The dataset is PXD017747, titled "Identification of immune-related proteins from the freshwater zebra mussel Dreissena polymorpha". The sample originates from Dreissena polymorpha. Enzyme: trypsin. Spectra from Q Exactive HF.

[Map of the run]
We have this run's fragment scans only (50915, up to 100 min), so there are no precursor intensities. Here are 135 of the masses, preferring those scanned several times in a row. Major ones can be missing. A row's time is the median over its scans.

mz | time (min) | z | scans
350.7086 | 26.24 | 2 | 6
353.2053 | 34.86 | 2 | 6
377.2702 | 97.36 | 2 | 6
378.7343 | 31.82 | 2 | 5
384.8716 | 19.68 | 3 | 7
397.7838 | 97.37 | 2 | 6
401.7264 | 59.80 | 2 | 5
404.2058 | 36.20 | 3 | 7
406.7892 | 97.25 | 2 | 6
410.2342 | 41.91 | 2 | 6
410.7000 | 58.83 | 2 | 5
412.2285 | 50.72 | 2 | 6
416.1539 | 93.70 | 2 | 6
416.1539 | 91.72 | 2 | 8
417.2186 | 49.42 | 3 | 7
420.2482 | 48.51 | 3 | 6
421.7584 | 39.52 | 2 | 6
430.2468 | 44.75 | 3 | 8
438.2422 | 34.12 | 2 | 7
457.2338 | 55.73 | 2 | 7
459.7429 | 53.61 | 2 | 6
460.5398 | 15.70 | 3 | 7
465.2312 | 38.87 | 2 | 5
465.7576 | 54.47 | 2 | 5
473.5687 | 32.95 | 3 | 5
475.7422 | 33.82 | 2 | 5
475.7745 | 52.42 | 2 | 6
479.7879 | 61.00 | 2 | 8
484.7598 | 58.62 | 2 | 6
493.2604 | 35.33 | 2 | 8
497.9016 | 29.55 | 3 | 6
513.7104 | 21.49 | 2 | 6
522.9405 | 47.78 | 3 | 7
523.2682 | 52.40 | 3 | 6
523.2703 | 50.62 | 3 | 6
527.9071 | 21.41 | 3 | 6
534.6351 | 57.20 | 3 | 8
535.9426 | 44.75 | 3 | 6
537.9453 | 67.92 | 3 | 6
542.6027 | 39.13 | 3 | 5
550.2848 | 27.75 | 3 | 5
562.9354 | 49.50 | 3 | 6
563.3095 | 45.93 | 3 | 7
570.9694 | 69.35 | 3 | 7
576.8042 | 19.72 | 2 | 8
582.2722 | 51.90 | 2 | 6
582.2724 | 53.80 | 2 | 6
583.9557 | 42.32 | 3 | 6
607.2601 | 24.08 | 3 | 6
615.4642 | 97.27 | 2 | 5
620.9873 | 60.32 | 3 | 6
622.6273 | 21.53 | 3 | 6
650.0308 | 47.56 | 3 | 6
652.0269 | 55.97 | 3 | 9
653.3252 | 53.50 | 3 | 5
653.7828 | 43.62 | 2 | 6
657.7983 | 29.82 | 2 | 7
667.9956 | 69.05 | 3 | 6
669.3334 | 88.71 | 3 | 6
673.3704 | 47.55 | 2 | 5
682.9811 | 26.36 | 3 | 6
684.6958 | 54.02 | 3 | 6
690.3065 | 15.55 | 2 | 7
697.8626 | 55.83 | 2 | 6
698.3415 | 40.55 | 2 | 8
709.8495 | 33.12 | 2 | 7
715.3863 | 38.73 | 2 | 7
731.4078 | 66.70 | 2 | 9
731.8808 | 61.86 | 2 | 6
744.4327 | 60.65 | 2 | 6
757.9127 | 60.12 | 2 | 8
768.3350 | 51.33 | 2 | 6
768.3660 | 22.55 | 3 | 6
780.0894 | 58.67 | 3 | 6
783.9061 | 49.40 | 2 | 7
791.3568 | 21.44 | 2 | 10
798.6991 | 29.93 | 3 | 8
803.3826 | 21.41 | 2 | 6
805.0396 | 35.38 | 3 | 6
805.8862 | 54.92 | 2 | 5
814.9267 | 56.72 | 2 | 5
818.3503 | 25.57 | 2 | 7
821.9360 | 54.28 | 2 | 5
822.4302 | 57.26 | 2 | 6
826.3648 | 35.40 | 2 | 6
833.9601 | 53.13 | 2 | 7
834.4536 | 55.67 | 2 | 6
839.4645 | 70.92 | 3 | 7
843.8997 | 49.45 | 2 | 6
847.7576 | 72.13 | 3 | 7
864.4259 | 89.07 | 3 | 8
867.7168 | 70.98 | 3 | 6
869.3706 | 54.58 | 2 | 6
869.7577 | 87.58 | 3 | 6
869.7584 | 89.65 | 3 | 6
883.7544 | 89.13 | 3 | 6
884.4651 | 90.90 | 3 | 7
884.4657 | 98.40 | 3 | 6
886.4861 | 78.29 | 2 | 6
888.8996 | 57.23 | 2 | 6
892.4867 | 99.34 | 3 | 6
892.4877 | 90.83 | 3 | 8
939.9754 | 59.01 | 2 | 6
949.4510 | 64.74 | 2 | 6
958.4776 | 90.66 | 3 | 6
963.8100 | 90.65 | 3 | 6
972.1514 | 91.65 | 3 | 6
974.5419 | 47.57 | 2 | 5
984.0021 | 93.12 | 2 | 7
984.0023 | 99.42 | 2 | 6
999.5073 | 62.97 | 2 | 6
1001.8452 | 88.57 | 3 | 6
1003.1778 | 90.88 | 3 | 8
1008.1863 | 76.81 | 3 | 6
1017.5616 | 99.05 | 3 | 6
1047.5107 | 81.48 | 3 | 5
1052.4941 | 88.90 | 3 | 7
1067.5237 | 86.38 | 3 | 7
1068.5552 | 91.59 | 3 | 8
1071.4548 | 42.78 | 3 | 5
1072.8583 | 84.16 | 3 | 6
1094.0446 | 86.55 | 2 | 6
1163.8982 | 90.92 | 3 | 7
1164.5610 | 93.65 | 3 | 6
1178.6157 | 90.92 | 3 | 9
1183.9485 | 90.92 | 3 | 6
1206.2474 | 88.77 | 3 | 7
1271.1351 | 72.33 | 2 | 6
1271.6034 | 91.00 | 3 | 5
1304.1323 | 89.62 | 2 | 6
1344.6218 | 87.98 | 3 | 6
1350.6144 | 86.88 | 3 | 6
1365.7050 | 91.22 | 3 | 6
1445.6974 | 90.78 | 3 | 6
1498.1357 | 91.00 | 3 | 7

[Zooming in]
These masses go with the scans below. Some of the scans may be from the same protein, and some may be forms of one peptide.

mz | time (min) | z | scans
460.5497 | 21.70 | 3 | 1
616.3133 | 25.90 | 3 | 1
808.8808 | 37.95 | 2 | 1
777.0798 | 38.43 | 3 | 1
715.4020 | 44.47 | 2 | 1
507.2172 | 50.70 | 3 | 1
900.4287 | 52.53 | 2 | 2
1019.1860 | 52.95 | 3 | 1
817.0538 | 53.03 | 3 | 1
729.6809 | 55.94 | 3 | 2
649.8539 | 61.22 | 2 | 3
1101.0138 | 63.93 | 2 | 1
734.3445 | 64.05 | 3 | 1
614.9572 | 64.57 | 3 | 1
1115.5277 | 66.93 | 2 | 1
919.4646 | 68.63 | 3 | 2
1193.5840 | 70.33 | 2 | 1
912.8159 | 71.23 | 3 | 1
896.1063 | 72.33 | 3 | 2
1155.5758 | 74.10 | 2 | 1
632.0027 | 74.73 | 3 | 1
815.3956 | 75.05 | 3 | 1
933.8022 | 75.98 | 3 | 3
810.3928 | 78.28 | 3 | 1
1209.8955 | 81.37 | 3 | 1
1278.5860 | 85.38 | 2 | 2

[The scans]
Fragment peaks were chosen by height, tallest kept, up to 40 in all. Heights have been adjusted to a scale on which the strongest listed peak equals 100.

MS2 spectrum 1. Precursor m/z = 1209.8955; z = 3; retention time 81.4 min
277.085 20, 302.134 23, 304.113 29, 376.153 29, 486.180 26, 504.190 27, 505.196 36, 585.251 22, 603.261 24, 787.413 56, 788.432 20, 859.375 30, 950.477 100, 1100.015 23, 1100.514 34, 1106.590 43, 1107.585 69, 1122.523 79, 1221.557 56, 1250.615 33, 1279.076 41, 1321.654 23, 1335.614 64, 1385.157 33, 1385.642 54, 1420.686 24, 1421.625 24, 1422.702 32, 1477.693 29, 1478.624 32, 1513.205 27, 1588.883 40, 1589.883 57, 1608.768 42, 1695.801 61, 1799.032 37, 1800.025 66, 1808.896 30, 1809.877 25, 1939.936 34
Suggested sequence: AETSDVANAVLDGADC[+57.0215]VMLSGETAKGDYPLEC[+57.0215]LR (firm)
Annotation: y7 950.477, y9 1122.523, y24++ 1335.614, y15 1695.801, y22++ 1221.557, y6 787.413, y14 1608.768, y23++ 1279.076, y19++ 13C 1100.514, y17 1939.936, y25++ 1385.157, y10 1250.615, y12 1422.702, y16 1808.896, b9 859.375, internal DYP 376.153, internal TSD 304.113, y27++ 1477.693, b5 504.190, y28++ 1513.205, b5-H2O 486.180, b6 603.261, y19++ 1100.015, y11 1321.654, b3 302.134, b6-H2O 585.251

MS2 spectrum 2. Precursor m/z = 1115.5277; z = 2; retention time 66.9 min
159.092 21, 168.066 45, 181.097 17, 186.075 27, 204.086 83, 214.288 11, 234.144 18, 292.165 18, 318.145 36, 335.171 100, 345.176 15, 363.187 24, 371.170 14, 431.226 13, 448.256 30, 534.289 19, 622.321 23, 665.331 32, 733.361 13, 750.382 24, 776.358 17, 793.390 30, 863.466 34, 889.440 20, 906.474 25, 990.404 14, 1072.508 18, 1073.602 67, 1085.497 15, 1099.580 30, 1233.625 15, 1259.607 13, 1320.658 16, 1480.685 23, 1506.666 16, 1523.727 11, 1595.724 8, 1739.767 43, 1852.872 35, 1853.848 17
Suggested sequence: YK[+86.0368]LGSDC[+57.0215]SC[+57.0215]PILQMKESK (good)
Annotation: y9 1073.602, b14 1739.767, y16 1852.872, y7 863.466, y3 363.187, b12 1480.685, y5 622.321, y2 234.144, y11 1320.658, y10 1233.625, y3-H2O 345.176, y6-NH3 733.361, y13 1595.724

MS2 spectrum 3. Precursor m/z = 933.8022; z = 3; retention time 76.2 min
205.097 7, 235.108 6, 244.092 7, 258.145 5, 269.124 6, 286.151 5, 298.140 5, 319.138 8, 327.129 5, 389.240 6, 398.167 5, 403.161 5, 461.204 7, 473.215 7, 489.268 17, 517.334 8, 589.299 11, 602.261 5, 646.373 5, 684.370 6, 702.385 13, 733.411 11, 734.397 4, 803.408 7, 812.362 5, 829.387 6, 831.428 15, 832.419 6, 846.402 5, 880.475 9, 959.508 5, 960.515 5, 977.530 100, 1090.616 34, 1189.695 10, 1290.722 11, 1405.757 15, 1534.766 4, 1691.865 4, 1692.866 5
Suggested sequence: no peptide assigned

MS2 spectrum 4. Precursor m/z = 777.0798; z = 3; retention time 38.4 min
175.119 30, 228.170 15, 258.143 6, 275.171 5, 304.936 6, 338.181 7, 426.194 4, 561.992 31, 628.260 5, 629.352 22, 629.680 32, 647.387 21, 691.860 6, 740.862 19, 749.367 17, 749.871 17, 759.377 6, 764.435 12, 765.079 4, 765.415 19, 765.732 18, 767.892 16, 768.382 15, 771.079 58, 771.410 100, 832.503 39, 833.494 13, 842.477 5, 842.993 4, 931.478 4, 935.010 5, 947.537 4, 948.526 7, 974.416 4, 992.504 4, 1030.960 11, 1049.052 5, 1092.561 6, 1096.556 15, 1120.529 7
Suggested sequence: QSLDSDRPVIRDDGKPVIYR (good)
Annotation: p-NH3+++ 771.410, p-H2O+++ 771.079, y7 832.503, y1 175.119, y5 647.387, b13-NH3++ 740.862, b13++ 13C 749.871, b13++ 749.367, y13++ 764.435, y2 338.181, b12++ 691.860, b6-H2O 628.260, y18-NH3++ 1049.052, y16-NH3++ 935.010, y8 947.537, b17-NH3++ 931.478, b4-H2O 426.194

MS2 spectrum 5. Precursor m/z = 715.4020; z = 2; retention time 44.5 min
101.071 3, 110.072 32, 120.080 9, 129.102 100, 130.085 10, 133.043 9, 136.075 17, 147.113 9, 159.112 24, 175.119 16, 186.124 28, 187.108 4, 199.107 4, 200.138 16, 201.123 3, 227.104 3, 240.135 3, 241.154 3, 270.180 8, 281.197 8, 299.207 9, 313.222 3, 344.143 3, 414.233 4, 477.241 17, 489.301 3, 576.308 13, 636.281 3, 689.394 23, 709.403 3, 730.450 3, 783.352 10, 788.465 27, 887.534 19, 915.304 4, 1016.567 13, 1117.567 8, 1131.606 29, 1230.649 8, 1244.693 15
Suggested sequence: GKIN[+0.9840]DIVLVGGSTR (firm)
Annotation: y11 1131.606, b2 186.124, y8 788.465, y7 689.394, y5 477.241, y1 175.119, y12 1244.693, y10 1016.567, y6 576.308, b3 299.207, b3-H2O 281.197, internal LVG 270.180, b4 414.233, internal IN[+0.9840]D 344.143

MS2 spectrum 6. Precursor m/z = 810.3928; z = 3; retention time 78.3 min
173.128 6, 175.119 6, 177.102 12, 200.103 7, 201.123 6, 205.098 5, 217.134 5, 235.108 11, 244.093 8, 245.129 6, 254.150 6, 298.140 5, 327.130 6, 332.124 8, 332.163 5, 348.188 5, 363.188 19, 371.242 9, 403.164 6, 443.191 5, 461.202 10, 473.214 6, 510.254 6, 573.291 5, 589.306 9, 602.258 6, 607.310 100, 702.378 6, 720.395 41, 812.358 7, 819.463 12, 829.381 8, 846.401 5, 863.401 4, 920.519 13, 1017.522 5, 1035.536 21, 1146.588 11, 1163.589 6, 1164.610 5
Suggested sequence: GFNK[+43.0058]ENIDFSAQDTVLPFSEK (good)
Annotation: y5 607.310, y6 720.395, y9 1035.536, y3 363.188, y8 920.519, y7 819.463, a2 177.102, internal FS 235.108, internal PFSE 461.202, y5-H2O 589.306, internal EN 244.093, b7-NH3 829.381, internal AQ 200.103, internal TV 201.123, y4 510.254, b4-NH3 473.214, internal TV-CO 173.128, b5-NH3 602.258, y6-H2O 702.378, y10 1163.589, internal PF 245.129, y10-H2O++ 573.291, b7 846.401, y9-H2O 1017.522, b2 205.098, internal PFS 332.163, internal PF-CO 217.134

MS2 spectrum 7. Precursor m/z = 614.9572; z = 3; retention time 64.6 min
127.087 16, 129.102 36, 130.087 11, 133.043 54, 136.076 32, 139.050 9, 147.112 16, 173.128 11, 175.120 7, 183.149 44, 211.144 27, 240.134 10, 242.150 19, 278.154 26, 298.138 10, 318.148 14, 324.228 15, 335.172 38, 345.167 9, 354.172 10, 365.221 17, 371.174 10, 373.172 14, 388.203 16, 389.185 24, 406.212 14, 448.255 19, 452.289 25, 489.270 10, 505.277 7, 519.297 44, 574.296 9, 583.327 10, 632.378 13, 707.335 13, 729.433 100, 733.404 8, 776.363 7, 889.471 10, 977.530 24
Suggested sequence: [+43.0058]-YKLGSDC[+57.0215]SC[+57.0215]PILQMK (tentative); YK[+43.0058]LGSDC[+57.0215]SC[+57.0215]PILQMK (speculative)
The site of the modification is ambiguous.
Annotation for the first candidate: y6 729.433, imm. C(cam) 133.043, y4 519.297, internal PI-CO 183.149, b2 335.172, y1-H2O 129.102, imm. Y 136.076, internal PI 211.144, y2 278.154, internal PILQ 452.289, y3-NH3 389.185, b3 448.255, internal LQ 242.150, y6++ 365.221, y3-H2O 388.203, y1 147.112, internal PIL 324.228, internal LGSD 373.172, b2-NH3 318.148, y3 406.212, y5 632.378, b6 707.335, y1-NH3 130.087, y7 889.471, internal PILQM 583.327, internal C[+57.0215]PI 371.174, b6++ 354.172, b5-H2O 574.296, b6-H2O++ 345.167, b4 505.277

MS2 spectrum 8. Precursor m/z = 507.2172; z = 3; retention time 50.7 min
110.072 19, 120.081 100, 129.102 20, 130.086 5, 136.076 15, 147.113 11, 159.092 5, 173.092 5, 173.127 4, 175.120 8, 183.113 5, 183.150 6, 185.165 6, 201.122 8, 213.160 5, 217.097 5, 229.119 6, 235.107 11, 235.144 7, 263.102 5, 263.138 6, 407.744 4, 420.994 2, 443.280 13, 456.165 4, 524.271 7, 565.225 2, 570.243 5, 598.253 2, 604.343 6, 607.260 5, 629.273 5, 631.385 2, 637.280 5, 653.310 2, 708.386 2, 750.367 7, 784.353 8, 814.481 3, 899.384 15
Suggested sequence: not identified

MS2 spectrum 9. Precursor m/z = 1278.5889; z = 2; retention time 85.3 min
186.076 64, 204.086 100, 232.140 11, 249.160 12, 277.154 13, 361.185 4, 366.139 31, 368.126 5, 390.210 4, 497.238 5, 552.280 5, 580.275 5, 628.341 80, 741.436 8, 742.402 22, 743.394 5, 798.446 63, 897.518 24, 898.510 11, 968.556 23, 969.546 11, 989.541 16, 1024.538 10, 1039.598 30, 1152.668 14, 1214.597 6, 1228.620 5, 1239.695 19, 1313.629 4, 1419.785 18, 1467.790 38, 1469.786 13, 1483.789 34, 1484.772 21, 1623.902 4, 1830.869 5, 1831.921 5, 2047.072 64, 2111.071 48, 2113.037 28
Suggested sequence: not identified

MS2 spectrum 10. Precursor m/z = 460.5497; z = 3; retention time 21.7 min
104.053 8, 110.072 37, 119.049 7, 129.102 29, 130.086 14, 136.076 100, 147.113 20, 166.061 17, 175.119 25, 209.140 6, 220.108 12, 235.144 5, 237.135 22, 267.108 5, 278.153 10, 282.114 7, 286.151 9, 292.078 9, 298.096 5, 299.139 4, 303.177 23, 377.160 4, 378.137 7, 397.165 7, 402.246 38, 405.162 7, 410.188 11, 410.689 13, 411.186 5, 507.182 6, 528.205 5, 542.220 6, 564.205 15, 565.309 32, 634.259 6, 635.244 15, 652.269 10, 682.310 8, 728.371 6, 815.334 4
Suggested sequence: QEHEGAYYVQR (firm)
Annotation: imm. Y 136.076, y3 402.246, imm. H 110.072, y4 565.309, y1 175.119, y2 303.177, b5-NH3 564.205, b6-NH3 635.244, b6 652.269, y2-NH3 286.151, b5-H2O++ 282.114, b3-NH3 378.137, y5 728.371, b6-H2O 634.259, b4-NH3 507.182, internal EH 267.108, b7 815.334, b3-H2O 377.160

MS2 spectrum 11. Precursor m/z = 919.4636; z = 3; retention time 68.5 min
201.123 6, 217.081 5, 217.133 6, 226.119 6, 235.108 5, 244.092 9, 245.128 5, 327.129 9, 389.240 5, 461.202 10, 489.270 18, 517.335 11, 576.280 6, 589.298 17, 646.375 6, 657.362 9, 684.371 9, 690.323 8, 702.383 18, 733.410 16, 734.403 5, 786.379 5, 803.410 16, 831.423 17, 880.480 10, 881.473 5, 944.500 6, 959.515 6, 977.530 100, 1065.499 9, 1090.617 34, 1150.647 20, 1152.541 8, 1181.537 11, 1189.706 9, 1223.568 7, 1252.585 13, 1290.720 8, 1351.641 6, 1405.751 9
Suggested sequence: GFNKENIDFSAQDTVLPFSEKLEK (firm)
Annotation: y8 977.530, y9 1090.617, y8++ 489.270, internal PFSEKL 702.383, internal PFSEK 589.298, b7 803.410, y6 733.410, y4 517.335, y7 880.480, internal PFSE 461.202, b9 1065.499, y12 1405.751, y10 1189.706, internal EN 244.092, y11 1290.720, b10 1152.541, b6 690.323, b11 1223.568, internal PF-CO 217.133, y8-H2O 959.515, internal TV 201.123, b12 1351.641, b5 576.280, y5 646.375, y3 389.240, internal PF 245.128, internal FS 235.108, internal DT 217.081, b7-NH3 786.379

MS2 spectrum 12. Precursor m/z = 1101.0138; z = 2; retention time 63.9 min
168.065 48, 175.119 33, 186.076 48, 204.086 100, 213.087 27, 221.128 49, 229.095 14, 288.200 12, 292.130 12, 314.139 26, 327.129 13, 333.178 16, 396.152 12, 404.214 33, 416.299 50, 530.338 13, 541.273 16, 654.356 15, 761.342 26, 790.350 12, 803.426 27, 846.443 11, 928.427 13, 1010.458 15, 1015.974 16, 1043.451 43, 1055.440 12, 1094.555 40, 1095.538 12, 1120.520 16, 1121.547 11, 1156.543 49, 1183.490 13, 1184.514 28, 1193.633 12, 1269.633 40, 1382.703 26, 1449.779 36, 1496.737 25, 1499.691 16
Suggested sequence: GNPDTGYNLLIDNC[+57.0215]LHAADK (firm)
Annotation: y10 1156.543, y9 1043.451, y11 1269.633, y4 404.214, y12 1382.703, y13 1496.737, y3 333.178, y5 541.273, y6 654.356, y8 928.427, internal NPD 327.129

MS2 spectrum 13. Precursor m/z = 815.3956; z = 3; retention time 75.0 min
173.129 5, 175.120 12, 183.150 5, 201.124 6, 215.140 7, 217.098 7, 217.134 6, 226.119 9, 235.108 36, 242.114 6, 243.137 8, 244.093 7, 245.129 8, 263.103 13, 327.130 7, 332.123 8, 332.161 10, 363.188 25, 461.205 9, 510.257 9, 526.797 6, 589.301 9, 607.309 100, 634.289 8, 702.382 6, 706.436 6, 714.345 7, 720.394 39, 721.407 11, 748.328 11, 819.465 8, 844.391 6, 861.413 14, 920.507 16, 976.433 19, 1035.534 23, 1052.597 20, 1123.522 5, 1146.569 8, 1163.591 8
Suggested sequence: GFNK[+58.0055]ENIDFSAQDTVLPFSEK (speculative); [+58.0055]-GFNKENIDFSAQDTVLPFSEK (speculative)
The site of the modification is ambiguous.
Annotation for the first candidate: y5 607.309, y6 720.394, internal FS 235.108, y3 363.188, y9 1035.534, b8 976.433, y8 920.507, b7 861.413, internal DF 263.103, b6 748.328, internal PFS 332.161, internal PFSE 461.205, y5-H2O 589.301, y4 510.257, y7 819.465, b5 634.289, internal PF 245.129, y10 1163.591, y10-NH3 1146.569, internal FS-H2O 217.098, internal EN 244.093, internal PF-CO 217.134, y6-H2O 702.382, b7-NH3 844.391, internal TV 201.124, b9 1123.522, internal TV-CO 173.129

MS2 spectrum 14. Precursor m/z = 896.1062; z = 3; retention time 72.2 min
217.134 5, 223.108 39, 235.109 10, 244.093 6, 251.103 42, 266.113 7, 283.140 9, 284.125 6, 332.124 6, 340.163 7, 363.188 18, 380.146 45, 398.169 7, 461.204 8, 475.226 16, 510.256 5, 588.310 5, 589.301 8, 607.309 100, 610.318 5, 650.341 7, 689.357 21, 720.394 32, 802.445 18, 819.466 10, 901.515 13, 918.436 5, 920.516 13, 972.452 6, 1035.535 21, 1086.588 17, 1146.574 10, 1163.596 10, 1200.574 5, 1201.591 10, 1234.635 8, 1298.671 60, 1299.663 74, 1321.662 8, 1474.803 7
Suggested sequence: EK[+43.0058]GFNKENIDFSAQDTVLPFSEK (speculative)
Annotation: y5 607.309, y6 720.394, y9 1035.535, y3 363.188, y8 920.516, y10-NH3 1146.574, internal FS 235.109, y10 1163.596, y7 819.466, b2-H2O 283.140, internal PFSE 461.204, y11 1234.635, y5-H2O 589.301, y12 1321.662, b3-H2O 340.163, b8-H2O 972.452, internal EN 244.093, b2-NH3 284.125, y4 510.256, b10-H2O 1200.574

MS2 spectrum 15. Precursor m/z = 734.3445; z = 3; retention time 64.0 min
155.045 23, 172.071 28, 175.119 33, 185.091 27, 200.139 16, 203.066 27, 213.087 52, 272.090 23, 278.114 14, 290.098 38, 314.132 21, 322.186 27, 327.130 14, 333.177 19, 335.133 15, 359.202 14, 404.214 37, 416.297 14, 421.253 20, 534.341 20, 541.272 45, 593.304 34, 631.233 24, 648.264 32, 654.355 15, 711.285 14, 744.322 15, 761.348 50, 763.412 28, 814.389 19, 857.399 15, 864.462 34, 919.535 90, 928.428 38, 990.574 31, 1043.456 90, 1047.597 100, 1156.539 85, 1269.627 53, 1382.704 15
Same neutral mass as scan 12, at another charge and at about the same time. Recurring here: scan 12's y4, y5, y6, y8, y9, y10, y11 and y12.
Suggested sequence: GNPDTGYNLLIDNC[+57.0215]LHAADK (good)
Annotation: y9 1043.456, y10 1156.539, y11 1269.627, y5 541.272, y8 928.428, y4 404.214, internal PDTGYN 648.264, b2 172.071, internal LHA 322.186, b2-NH3 155.045, internal PDT 314.132, y3 333.177, y7 814.389, y6 654.355, internal GYN 335.133, y12 1382.704, internal NPD 327.130

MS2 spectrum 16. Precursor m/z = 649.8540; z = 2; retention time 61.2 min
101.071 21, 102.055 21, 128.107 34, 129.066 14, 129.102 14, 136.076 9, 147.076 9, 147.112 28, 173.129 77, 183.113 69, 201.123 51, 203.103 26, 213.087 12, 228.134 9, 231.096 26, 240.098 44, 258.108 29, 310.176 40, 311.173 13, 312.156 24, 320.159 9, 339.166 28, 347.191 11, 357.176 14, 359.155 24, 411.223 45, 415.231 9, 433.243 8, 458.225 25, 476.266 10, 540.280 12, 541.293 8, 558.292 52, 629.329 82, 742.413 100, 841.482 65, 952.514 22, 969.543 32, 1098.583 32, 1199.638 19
Suggested sequence: VTEQVLAFTYK (firm)
Annotation: y6 742.413, y5 629.329, a2 173.129, b2-H2O 183.113, y7 841.482, y4 558.292, b2 201.123, y3 411.223, internal EQ-H2O 240.098, y2 310.176, y9 1098.583, y8 969.543, internal EQ 258.108, y1 147.112, internal EQV-H2O 339.166, internal TE-CO 203.103, internal TE 231.096, b4 458.225, internal TEQ 359.155, b3-H2O 312.156, y8-NH3 952.514, imm. E 102.055, imm. Q 101.071, y10 1199.638, internal EQV 357.176, y1-H2O 129.102, internal TE-H2O 213.087, y4-H2O 540.280, y8-H2O++ 476.266, imm. Y 136.076, internal AFT 320.159, internal QV 228.134, internal LAFT 433.243

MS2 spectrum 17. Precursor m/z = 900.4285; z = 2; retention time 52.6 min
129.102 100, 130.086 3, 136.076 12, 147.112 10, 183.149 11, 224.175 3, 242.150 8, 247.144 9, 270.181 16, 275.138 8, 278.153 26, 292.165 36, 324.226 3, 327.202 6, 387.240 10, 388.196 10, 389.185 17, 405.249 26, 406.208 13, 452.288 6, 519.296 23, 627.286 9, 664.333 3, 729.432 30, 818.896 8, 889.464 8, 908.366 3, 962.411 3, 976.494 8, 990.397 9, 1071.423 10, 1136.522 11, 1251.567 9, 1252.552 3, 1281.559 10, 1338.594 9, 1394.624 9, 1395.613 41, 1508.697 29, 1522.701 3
Suggested sequence: YKLGSDC[+57.0215]SC[+57.0215]PILQMK (firm)
Annotation: y1-H2O 129.102, y12 1395.613, b2 292.165, y6 729.432, y13 1508.697, b3 405.249, y2 278.153, y4 519.296, y3-NH3 389.185, y3 406.208, imm. Y 136.076, y9 1136.522, y1 147.112, b9 1071.423, b3-H2O 387.240, b11 1281.559, y11 1338.594, b2-NH3 275.138, y7 889.464, y8 976.494, internal LQ 242.150, y14++ 818.896, internal PILQ 452.288, b6 664.333, internal PIL 324.226, y1-NH3 130.086, b13 1522.701

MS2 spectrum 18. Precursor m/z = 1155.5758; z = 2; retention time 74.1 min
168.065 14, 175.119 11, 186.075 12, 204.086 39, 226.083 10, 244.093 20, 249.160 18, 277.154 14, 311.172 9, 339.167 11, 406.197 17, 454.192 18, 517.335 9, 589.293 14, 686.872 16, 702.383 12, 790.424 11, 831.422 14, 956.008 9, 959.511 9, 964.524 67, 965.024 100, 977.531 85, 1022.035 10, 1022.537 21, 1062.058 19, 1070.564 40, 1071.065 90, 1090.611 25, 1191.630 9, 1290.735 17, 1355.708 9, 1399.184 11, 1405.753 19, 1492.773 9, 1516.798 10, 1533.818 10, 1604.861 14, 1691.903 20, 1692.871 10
Relative to scan 11, the neutral mass is about 446.23 Da lighter. Recurring here: that scan's y4, y8, y9, y11 and y12. Shifted by that mass: scan 11's b6 to 244.093 (b2 here).
Suggested sequence: ENIDFSAQDTVLPFSEKLEK (good)
Annotation: y8 977.531, y9 1090.611, b2 244.093, y15 1691.903, y12 1405.753, b4-H2O 454.192, y11 1290.735, y14 1604.861, internal PFSEKL 702.383, b3-H2O 339.167, y13-NH3 1516.798, b2-H2O 226.083, y13 1533.818, y4 517.335, y8-H2O 959.511

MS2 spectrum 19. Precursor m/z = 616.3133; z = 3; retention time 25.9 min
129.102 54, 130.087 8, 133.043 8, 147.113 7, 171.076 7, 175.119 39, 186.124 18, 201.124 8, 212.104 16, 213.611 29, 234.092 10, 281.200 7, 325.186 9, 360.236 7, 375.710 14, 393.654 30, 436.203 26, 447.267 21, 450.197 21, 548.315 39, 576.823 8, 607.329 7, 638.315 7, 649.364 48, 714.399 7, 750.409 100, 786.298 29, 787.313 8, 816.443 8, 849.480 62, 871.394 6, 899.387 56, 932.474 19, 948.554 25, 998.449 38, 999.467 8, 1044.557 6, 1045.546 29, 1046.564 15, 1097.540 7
Suggested sequence: C[+57.0215]TVC[+57.0215]HAGIVVTTTSGKR (firm)
Annotation: y7 750.409, y8 849.480, b8 899.387, y6 649.364, y5 548.315, y1 175.119, b9 998.449, b7++ 393.654, b7 786.298, y9 948.554, y4 447.267, b8++ 450.197, internal GK 186.124, y7++ 375.710, a2 234.092, y6++ 325.186, internal TV 201.124, a1 133.043, b10 1097.540, y3 360.236, a8 871.394

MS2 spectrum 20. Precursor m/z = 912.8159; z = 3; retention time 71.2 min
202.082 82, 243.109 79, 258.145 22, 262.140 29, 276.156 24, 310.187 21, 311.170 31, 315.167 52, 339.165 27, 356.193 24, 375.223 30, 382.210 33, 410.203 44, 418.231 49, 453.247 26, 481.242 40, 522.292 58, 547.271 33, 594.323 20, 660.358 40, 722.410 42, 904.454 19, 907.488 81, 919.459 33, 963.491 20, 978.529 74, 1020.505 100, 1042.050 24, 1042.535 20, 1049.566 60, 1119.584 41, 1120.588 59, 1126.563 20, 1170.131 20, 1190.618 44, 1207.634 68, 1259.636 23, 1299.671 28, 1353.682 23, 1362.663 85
Suggested sequence: unknown
Some peaks fit a peptide that may have been co-isolated: SNLM[+15.9949]GDAVTC[+57.0215]VLEGVDK, 2+, precursor 912.43. Ions: b2 202.082, y2 262.140, b3 315.167, y4 418.231, y5 547.271, y6 660.358, y8 919.459, y9 1020.505, y13 1362.663

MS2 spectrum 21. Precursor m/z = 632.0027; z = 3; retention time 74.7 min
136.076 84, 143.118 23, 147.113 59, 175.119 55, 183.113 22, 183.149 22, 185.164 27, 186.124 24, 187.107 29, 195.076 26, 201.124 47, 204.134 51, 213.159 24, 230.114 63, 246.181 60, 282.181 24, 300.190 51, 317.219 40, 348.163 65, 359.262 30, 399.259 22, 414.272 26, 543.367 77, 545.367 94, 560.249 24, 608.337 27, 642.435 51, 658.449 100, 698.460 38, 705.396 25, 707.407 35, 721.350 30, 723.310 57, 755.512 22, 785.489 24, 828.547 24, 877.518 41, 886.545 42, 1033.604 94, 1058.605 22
Suggested sequence: VGDKC[+57.0215]YIDDGLISVIVK (firm)
Annotation: y6 658.449, y5 545.367, imm. Y 136.076, y2 246.181, y1 147.113, b6 723.310, internal ISV 300.190, y3 359.262, internal ISV-H2O 282.181, b5 560.249, y8 828.547, y10 1058.605, internal SVIV 399.259

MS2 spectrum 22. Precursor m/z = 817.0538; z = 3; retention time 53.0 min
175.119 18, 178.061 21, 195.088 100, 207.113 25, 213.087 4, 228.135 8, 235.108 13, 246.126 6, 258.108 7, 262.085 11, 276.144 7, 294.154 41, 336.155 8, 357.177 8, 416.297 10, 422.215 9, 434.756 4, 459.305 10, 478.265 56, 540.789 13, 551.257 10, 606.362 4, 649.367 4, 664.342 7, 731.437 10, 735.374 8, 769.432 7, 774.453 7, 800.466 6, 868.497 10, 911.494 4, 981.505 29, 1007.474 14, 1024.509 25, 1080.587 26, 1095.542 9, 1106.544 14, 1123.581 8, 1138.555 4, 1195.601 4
Suggested sequence: no confident match

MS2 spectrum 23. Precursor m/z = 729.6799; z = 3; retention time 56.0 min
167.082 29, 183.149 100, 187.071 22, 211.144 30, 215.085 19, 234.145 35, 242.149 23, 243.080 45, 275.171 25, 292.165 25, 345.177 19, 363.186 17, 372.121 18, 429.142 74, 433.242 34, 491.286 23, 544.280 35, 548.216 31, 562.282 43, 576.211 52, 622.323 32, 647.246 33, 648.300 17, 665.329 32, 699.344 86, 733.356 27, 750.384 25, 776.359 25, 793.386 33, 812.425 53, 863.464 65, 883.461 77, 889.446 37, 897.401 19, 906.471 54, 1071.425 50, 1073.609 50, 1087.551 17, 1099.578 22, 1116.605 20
Suggested sequence: YKLGSDC[+57.0215]SC[+57.0215]PILQMK[+43.0058]ESK (speculative)
Annotation: y7 906.471, b9 1071.425, y7-NH3 889.446, y2 234.145, y6 793.386, y5 665.329, b2 292.165, y6-NH3 776.359, y9-NH3 1099.578, y9 1116.605, y3-H2O 345.177, y5-NH3 648.300, y3 363.186

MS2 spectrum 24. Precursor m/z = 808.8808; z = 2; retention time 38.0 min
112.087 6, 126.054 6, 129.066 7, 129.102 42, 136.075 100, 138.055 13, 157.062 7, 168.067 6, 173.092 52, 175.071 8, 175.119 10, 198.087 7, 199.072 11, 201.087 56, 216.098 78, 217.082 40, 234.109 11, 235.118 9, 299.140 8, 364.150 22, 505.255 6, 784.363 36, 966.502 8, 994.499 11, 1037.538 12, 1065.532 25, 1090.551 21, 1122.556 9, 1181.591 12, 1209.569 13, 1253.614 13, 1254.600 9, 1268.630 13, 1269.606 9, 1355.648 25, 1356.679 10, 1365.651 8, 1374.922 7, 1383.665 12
Suggested sequence: AEYYTRPLAGSSSQS (firm)
Annotation: imm. Y 136.075, y2-H2O 216.098, b2 201.087, a2 173.092, y2-NH3 217.082, b6 784.363, b9 1065.532, b3 364.150, y11 1090.551, y12 1253.614, a9 1037.538, b13 1383.665, b8 994.499, y2 234.109, b10 1122.556, a8 966.502, internal SS 175.071, b13-H2O 1365.651, internal AG 129.066, internal SS-H2O 157.062, imm. R-NH3 112.087

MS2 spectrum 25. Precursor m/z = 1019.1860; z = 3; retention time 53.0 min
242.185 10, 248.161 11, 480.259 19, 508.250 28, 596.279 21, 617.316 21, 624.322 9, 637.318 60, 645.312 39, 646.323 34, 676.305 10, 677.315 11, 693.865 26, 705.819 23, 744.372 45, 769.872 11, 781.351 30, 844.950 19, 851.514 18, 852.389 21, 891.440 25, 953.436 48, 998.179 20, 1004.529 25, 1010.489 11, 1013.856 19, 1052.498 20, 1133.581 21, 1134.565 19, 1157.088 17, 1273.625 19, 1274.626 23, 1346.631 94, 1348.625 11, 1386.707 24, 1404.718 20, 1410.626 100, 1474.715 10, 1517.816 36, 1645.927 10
Suggested sequence: ALADHHVFLEGTLLKPNM[+15.9949]VTSGQSCSRK (good)
Annotation: y13 1410.626, b12-H2O++ 637.318, y9 953.436, b7 744.372, b6 645.312, b14 1517.816, b12++ 646.323, b5 508.250, b13-H2O++ 693.865, b9 1004.529, b8 891.440, b13-H2O 1386.707, y13++ 705.819, y23++ 1274.626, y8 852.389, b10 1133.581, a6 617.316, y10 1052.498, b13 1404.718, b12-H2O 1273.625, y14++ 769.872, internal LK 242.185, b15 1645.927

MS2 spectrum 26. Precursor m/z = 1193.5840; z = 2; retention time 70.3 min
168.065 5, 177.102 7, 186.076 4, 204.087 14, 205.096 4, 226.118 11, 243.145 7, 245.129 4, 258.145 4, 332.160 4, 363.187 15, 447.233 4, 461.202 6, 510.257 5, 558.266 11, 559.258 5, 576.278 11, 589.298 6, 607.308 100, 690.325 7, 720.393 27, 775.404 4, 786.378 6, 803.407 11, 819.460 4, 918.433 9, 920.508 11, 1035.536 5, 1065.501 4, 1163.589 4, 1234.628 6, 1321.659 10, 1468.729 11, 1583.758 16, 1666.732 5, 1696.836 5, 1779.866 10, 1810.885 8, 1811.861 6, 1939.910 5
Against scan 6, this peptide measures about 43.00 Da lighter. Recurring here: that scan's y3, y4, y5, y6, y7, y8, y9 and y10. Moved by the same mass: scan 6's b7 to 803.407.
Suggested sequence: GFNKENIDFSAQDTVLPFSEK (firm)
Annotation: y5 607.308, y6 720.393, y14 1583.758, y3 363.187, y13 1468.729, b5 576.278, y8 920.508, b7 803.407, b5-H2O 558.266, b16 1779.866, y12 1321.659, b8 918.433, y16 1810.885, b6 690.325, internal NK 243.145, a2 177.102, internal PFSE 461.202, y11 1234.628, y5-H2O 589.298, b7-NH3 786.378, b5-NH3 559.258, y9 1035.536, y4 510.257, y17 1939.910, y15 1696.836, internal PFS 332.160, b9 1065.501, y7 819.460, y10 1163.589, internal PF 245.129, y2-H2O 258.145, b4 447.233, b2 205.096, a7 775.404

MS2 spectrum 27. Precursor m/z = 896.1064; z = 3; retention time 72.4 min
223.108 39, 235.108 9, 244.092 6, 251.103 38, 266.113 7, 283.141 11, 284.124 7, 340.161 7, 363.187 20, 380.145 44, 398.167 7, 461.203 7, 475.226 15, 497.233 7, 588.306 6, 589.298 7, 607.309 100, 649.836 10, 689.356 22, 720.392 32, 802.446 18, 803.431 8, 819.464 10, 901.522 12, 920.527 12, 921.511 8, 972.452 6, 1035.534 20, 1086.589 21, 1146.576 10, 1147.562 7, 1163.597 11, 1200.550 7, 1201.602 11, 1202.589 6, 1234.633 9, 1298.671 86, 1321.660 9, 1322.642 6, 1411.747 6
Suggested sequence: EK[+43.0058]GFNKENIDFSAQDTVLPFSEK (speculative)
Annotation: y5 607.309, y6 720.392, y3 363.187, y9 1035.534, y10 1163.597, b2-H2O 283.141, y7 819.464, y10-NH3 1146.576, internal FS 235.108, y11 1234.633, y12 1321.660, y5-H2O 589.298, internal PFSE 461.203, b3-H2O 340.161, b2-NH3 284.124, b8-H2O 972.452, internal EN 244.092

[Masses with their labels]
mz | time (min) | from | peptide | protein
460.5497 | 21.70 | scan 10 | QEHEGAYYVQR | Pyruvate kinase (A0A9D4I507)
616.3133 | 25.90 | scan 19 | C[+57.0215]TVC[+57.0215]HAGIVVTTTSGKR | Uncharacterized protein (A0A9D4BI75)
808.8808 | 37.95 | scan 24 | AEYYTRPLAGSSSQS | Uncharacterized protein (A0A9D4BI75)
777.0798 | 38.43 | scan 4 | QSLDSDRPVIRDDGKPVIYR | Uncharacterized protein (A0A9D4BHU8)
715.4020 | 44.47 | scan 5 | GKIN[+0.9840]DIVLVGGSTR | Heat shock protein 70 (A0A9D4K8H8)
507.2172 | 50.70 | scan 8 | unknown | -
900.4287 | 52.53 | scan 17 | YKLGSDC[+57.0215]SC[+57.0215]PILQMK | Uncharacterized protein (A0A9D4QKP6)
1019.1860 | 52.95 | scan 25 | ALADHHVFLEGTLLKPNM[+15.9949]VTSGQSCSRK | Fructose-bisphosphate aldolase (A0A9D4N9G8)
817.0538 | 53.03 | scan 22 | unknown | -
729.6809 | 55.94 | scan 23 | YKLGSDC[+57.0215]SC[+57.0215]PILQMK[+43.0058]ESK (only a guess) | Uncharacterized protein (A0A9D4QKP6), if the peptide is right
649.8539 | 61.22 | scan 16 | VTEQVLAFTYK | Fructose-bisphosphate aldolase (A0A9D4N9G8)
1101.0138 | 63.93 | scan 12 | GNPDTGYNLLIDNC[+57.0215]LHAADK | Uncharacterized protein (A0A9D4BI75)
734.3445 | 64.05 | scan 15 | GNPDTGYNLLIDNC[+57.0215]LHAADK | Uncharacterized protein (A0A9D4BI75)
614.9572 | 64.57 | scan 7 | [+43.0058]-YKLGSDC[+57.0215]SC[+57.0215]PILQMK (site uncertain) | Uncharacterized protein (A0A9D4QKP6)
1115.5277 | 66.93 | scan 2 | YK[+86.0368]LGSDC[+57.0215]SC[+57.0215]PILQMKESK | Uncharacterized protein (A0A9D4QKP6)
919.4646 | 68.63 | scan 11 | GFNKENIDFSAQDTVLPFSEKLEK | Uncharacterized protein (A0A9D4QKP6)
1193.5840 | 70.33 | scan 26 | GFNKENIDFSAQDTVLPFSEK | Uncharacterized protein (A0A9D4QKP6)
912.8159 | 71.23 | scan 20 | unknown | -
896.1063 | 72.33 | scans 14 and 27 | EK[+43.0058]GFNKENIDFSAQDTVLPFSEK (only a guess) | Uncharacterized protein (A0A9D4QKP6), if the peptide is right
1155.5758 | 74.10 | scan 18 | ENIDFSAQDTVLPFSEKLEK | Uncharacterized protein (A0A9D4QKP6)
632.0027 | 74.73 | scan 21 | VGDKC[+57.0215]YIDDGLISVIVK | Pyruvate kinase (A0A9D4I507)
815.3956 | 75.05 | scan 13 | GFNK[+58.0055]ENIDFSAQDTVLPFSEK (only a guess) | Uncharacterized protein (A0A9D4QKP6), if the peptide is right
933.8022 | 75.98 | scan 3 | unknown | -
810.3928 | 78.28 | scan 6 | GFNK[+43.0058]ENIDFSAQDTVLPFSEK | Uncharacterized protein (A0A9D4QKP6)
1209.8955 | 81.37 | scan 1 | AETSDVANAVLDGADC[+57.0215]VMLSGETAKGDYPLEC[+57.0215]LR | Pyruvate kinase (A0A9D4I507)
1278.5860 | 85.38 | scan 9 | unknown | -

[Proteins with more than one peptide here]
- Scans 1, 10 and 21: 3 peptides of Pyruvate kinase (DPMN_181123, A0A9D4I507). These scans cover residues 61-71, 222-238 and 395-428 of its 630 residues.
- Scans 2, 6, 7, 11, 17, 18 and 26: 5 peptides of Uncharacterized protein (DPMN_108189, A0A9D4QKP6). These scans cover residues 921-938 and 946-969 of its 1010 residues. Scans 13, 14, 23 and 27 may belong here too.
- Scans 12, 15, 19 and 24: 3 peptides of Uncharacterized protein (DPMN_083212, A0A9D4BI75). These scans cover residues 30-44, 54-70 and 123-142 of its 154 residues.
- Scans 16 and 25: 2 peptides of Fructose-bisphosphate aldolase (DPMN_014595, A0A9D4N9G8). These scans cover residues 205-243 of its 365 residues.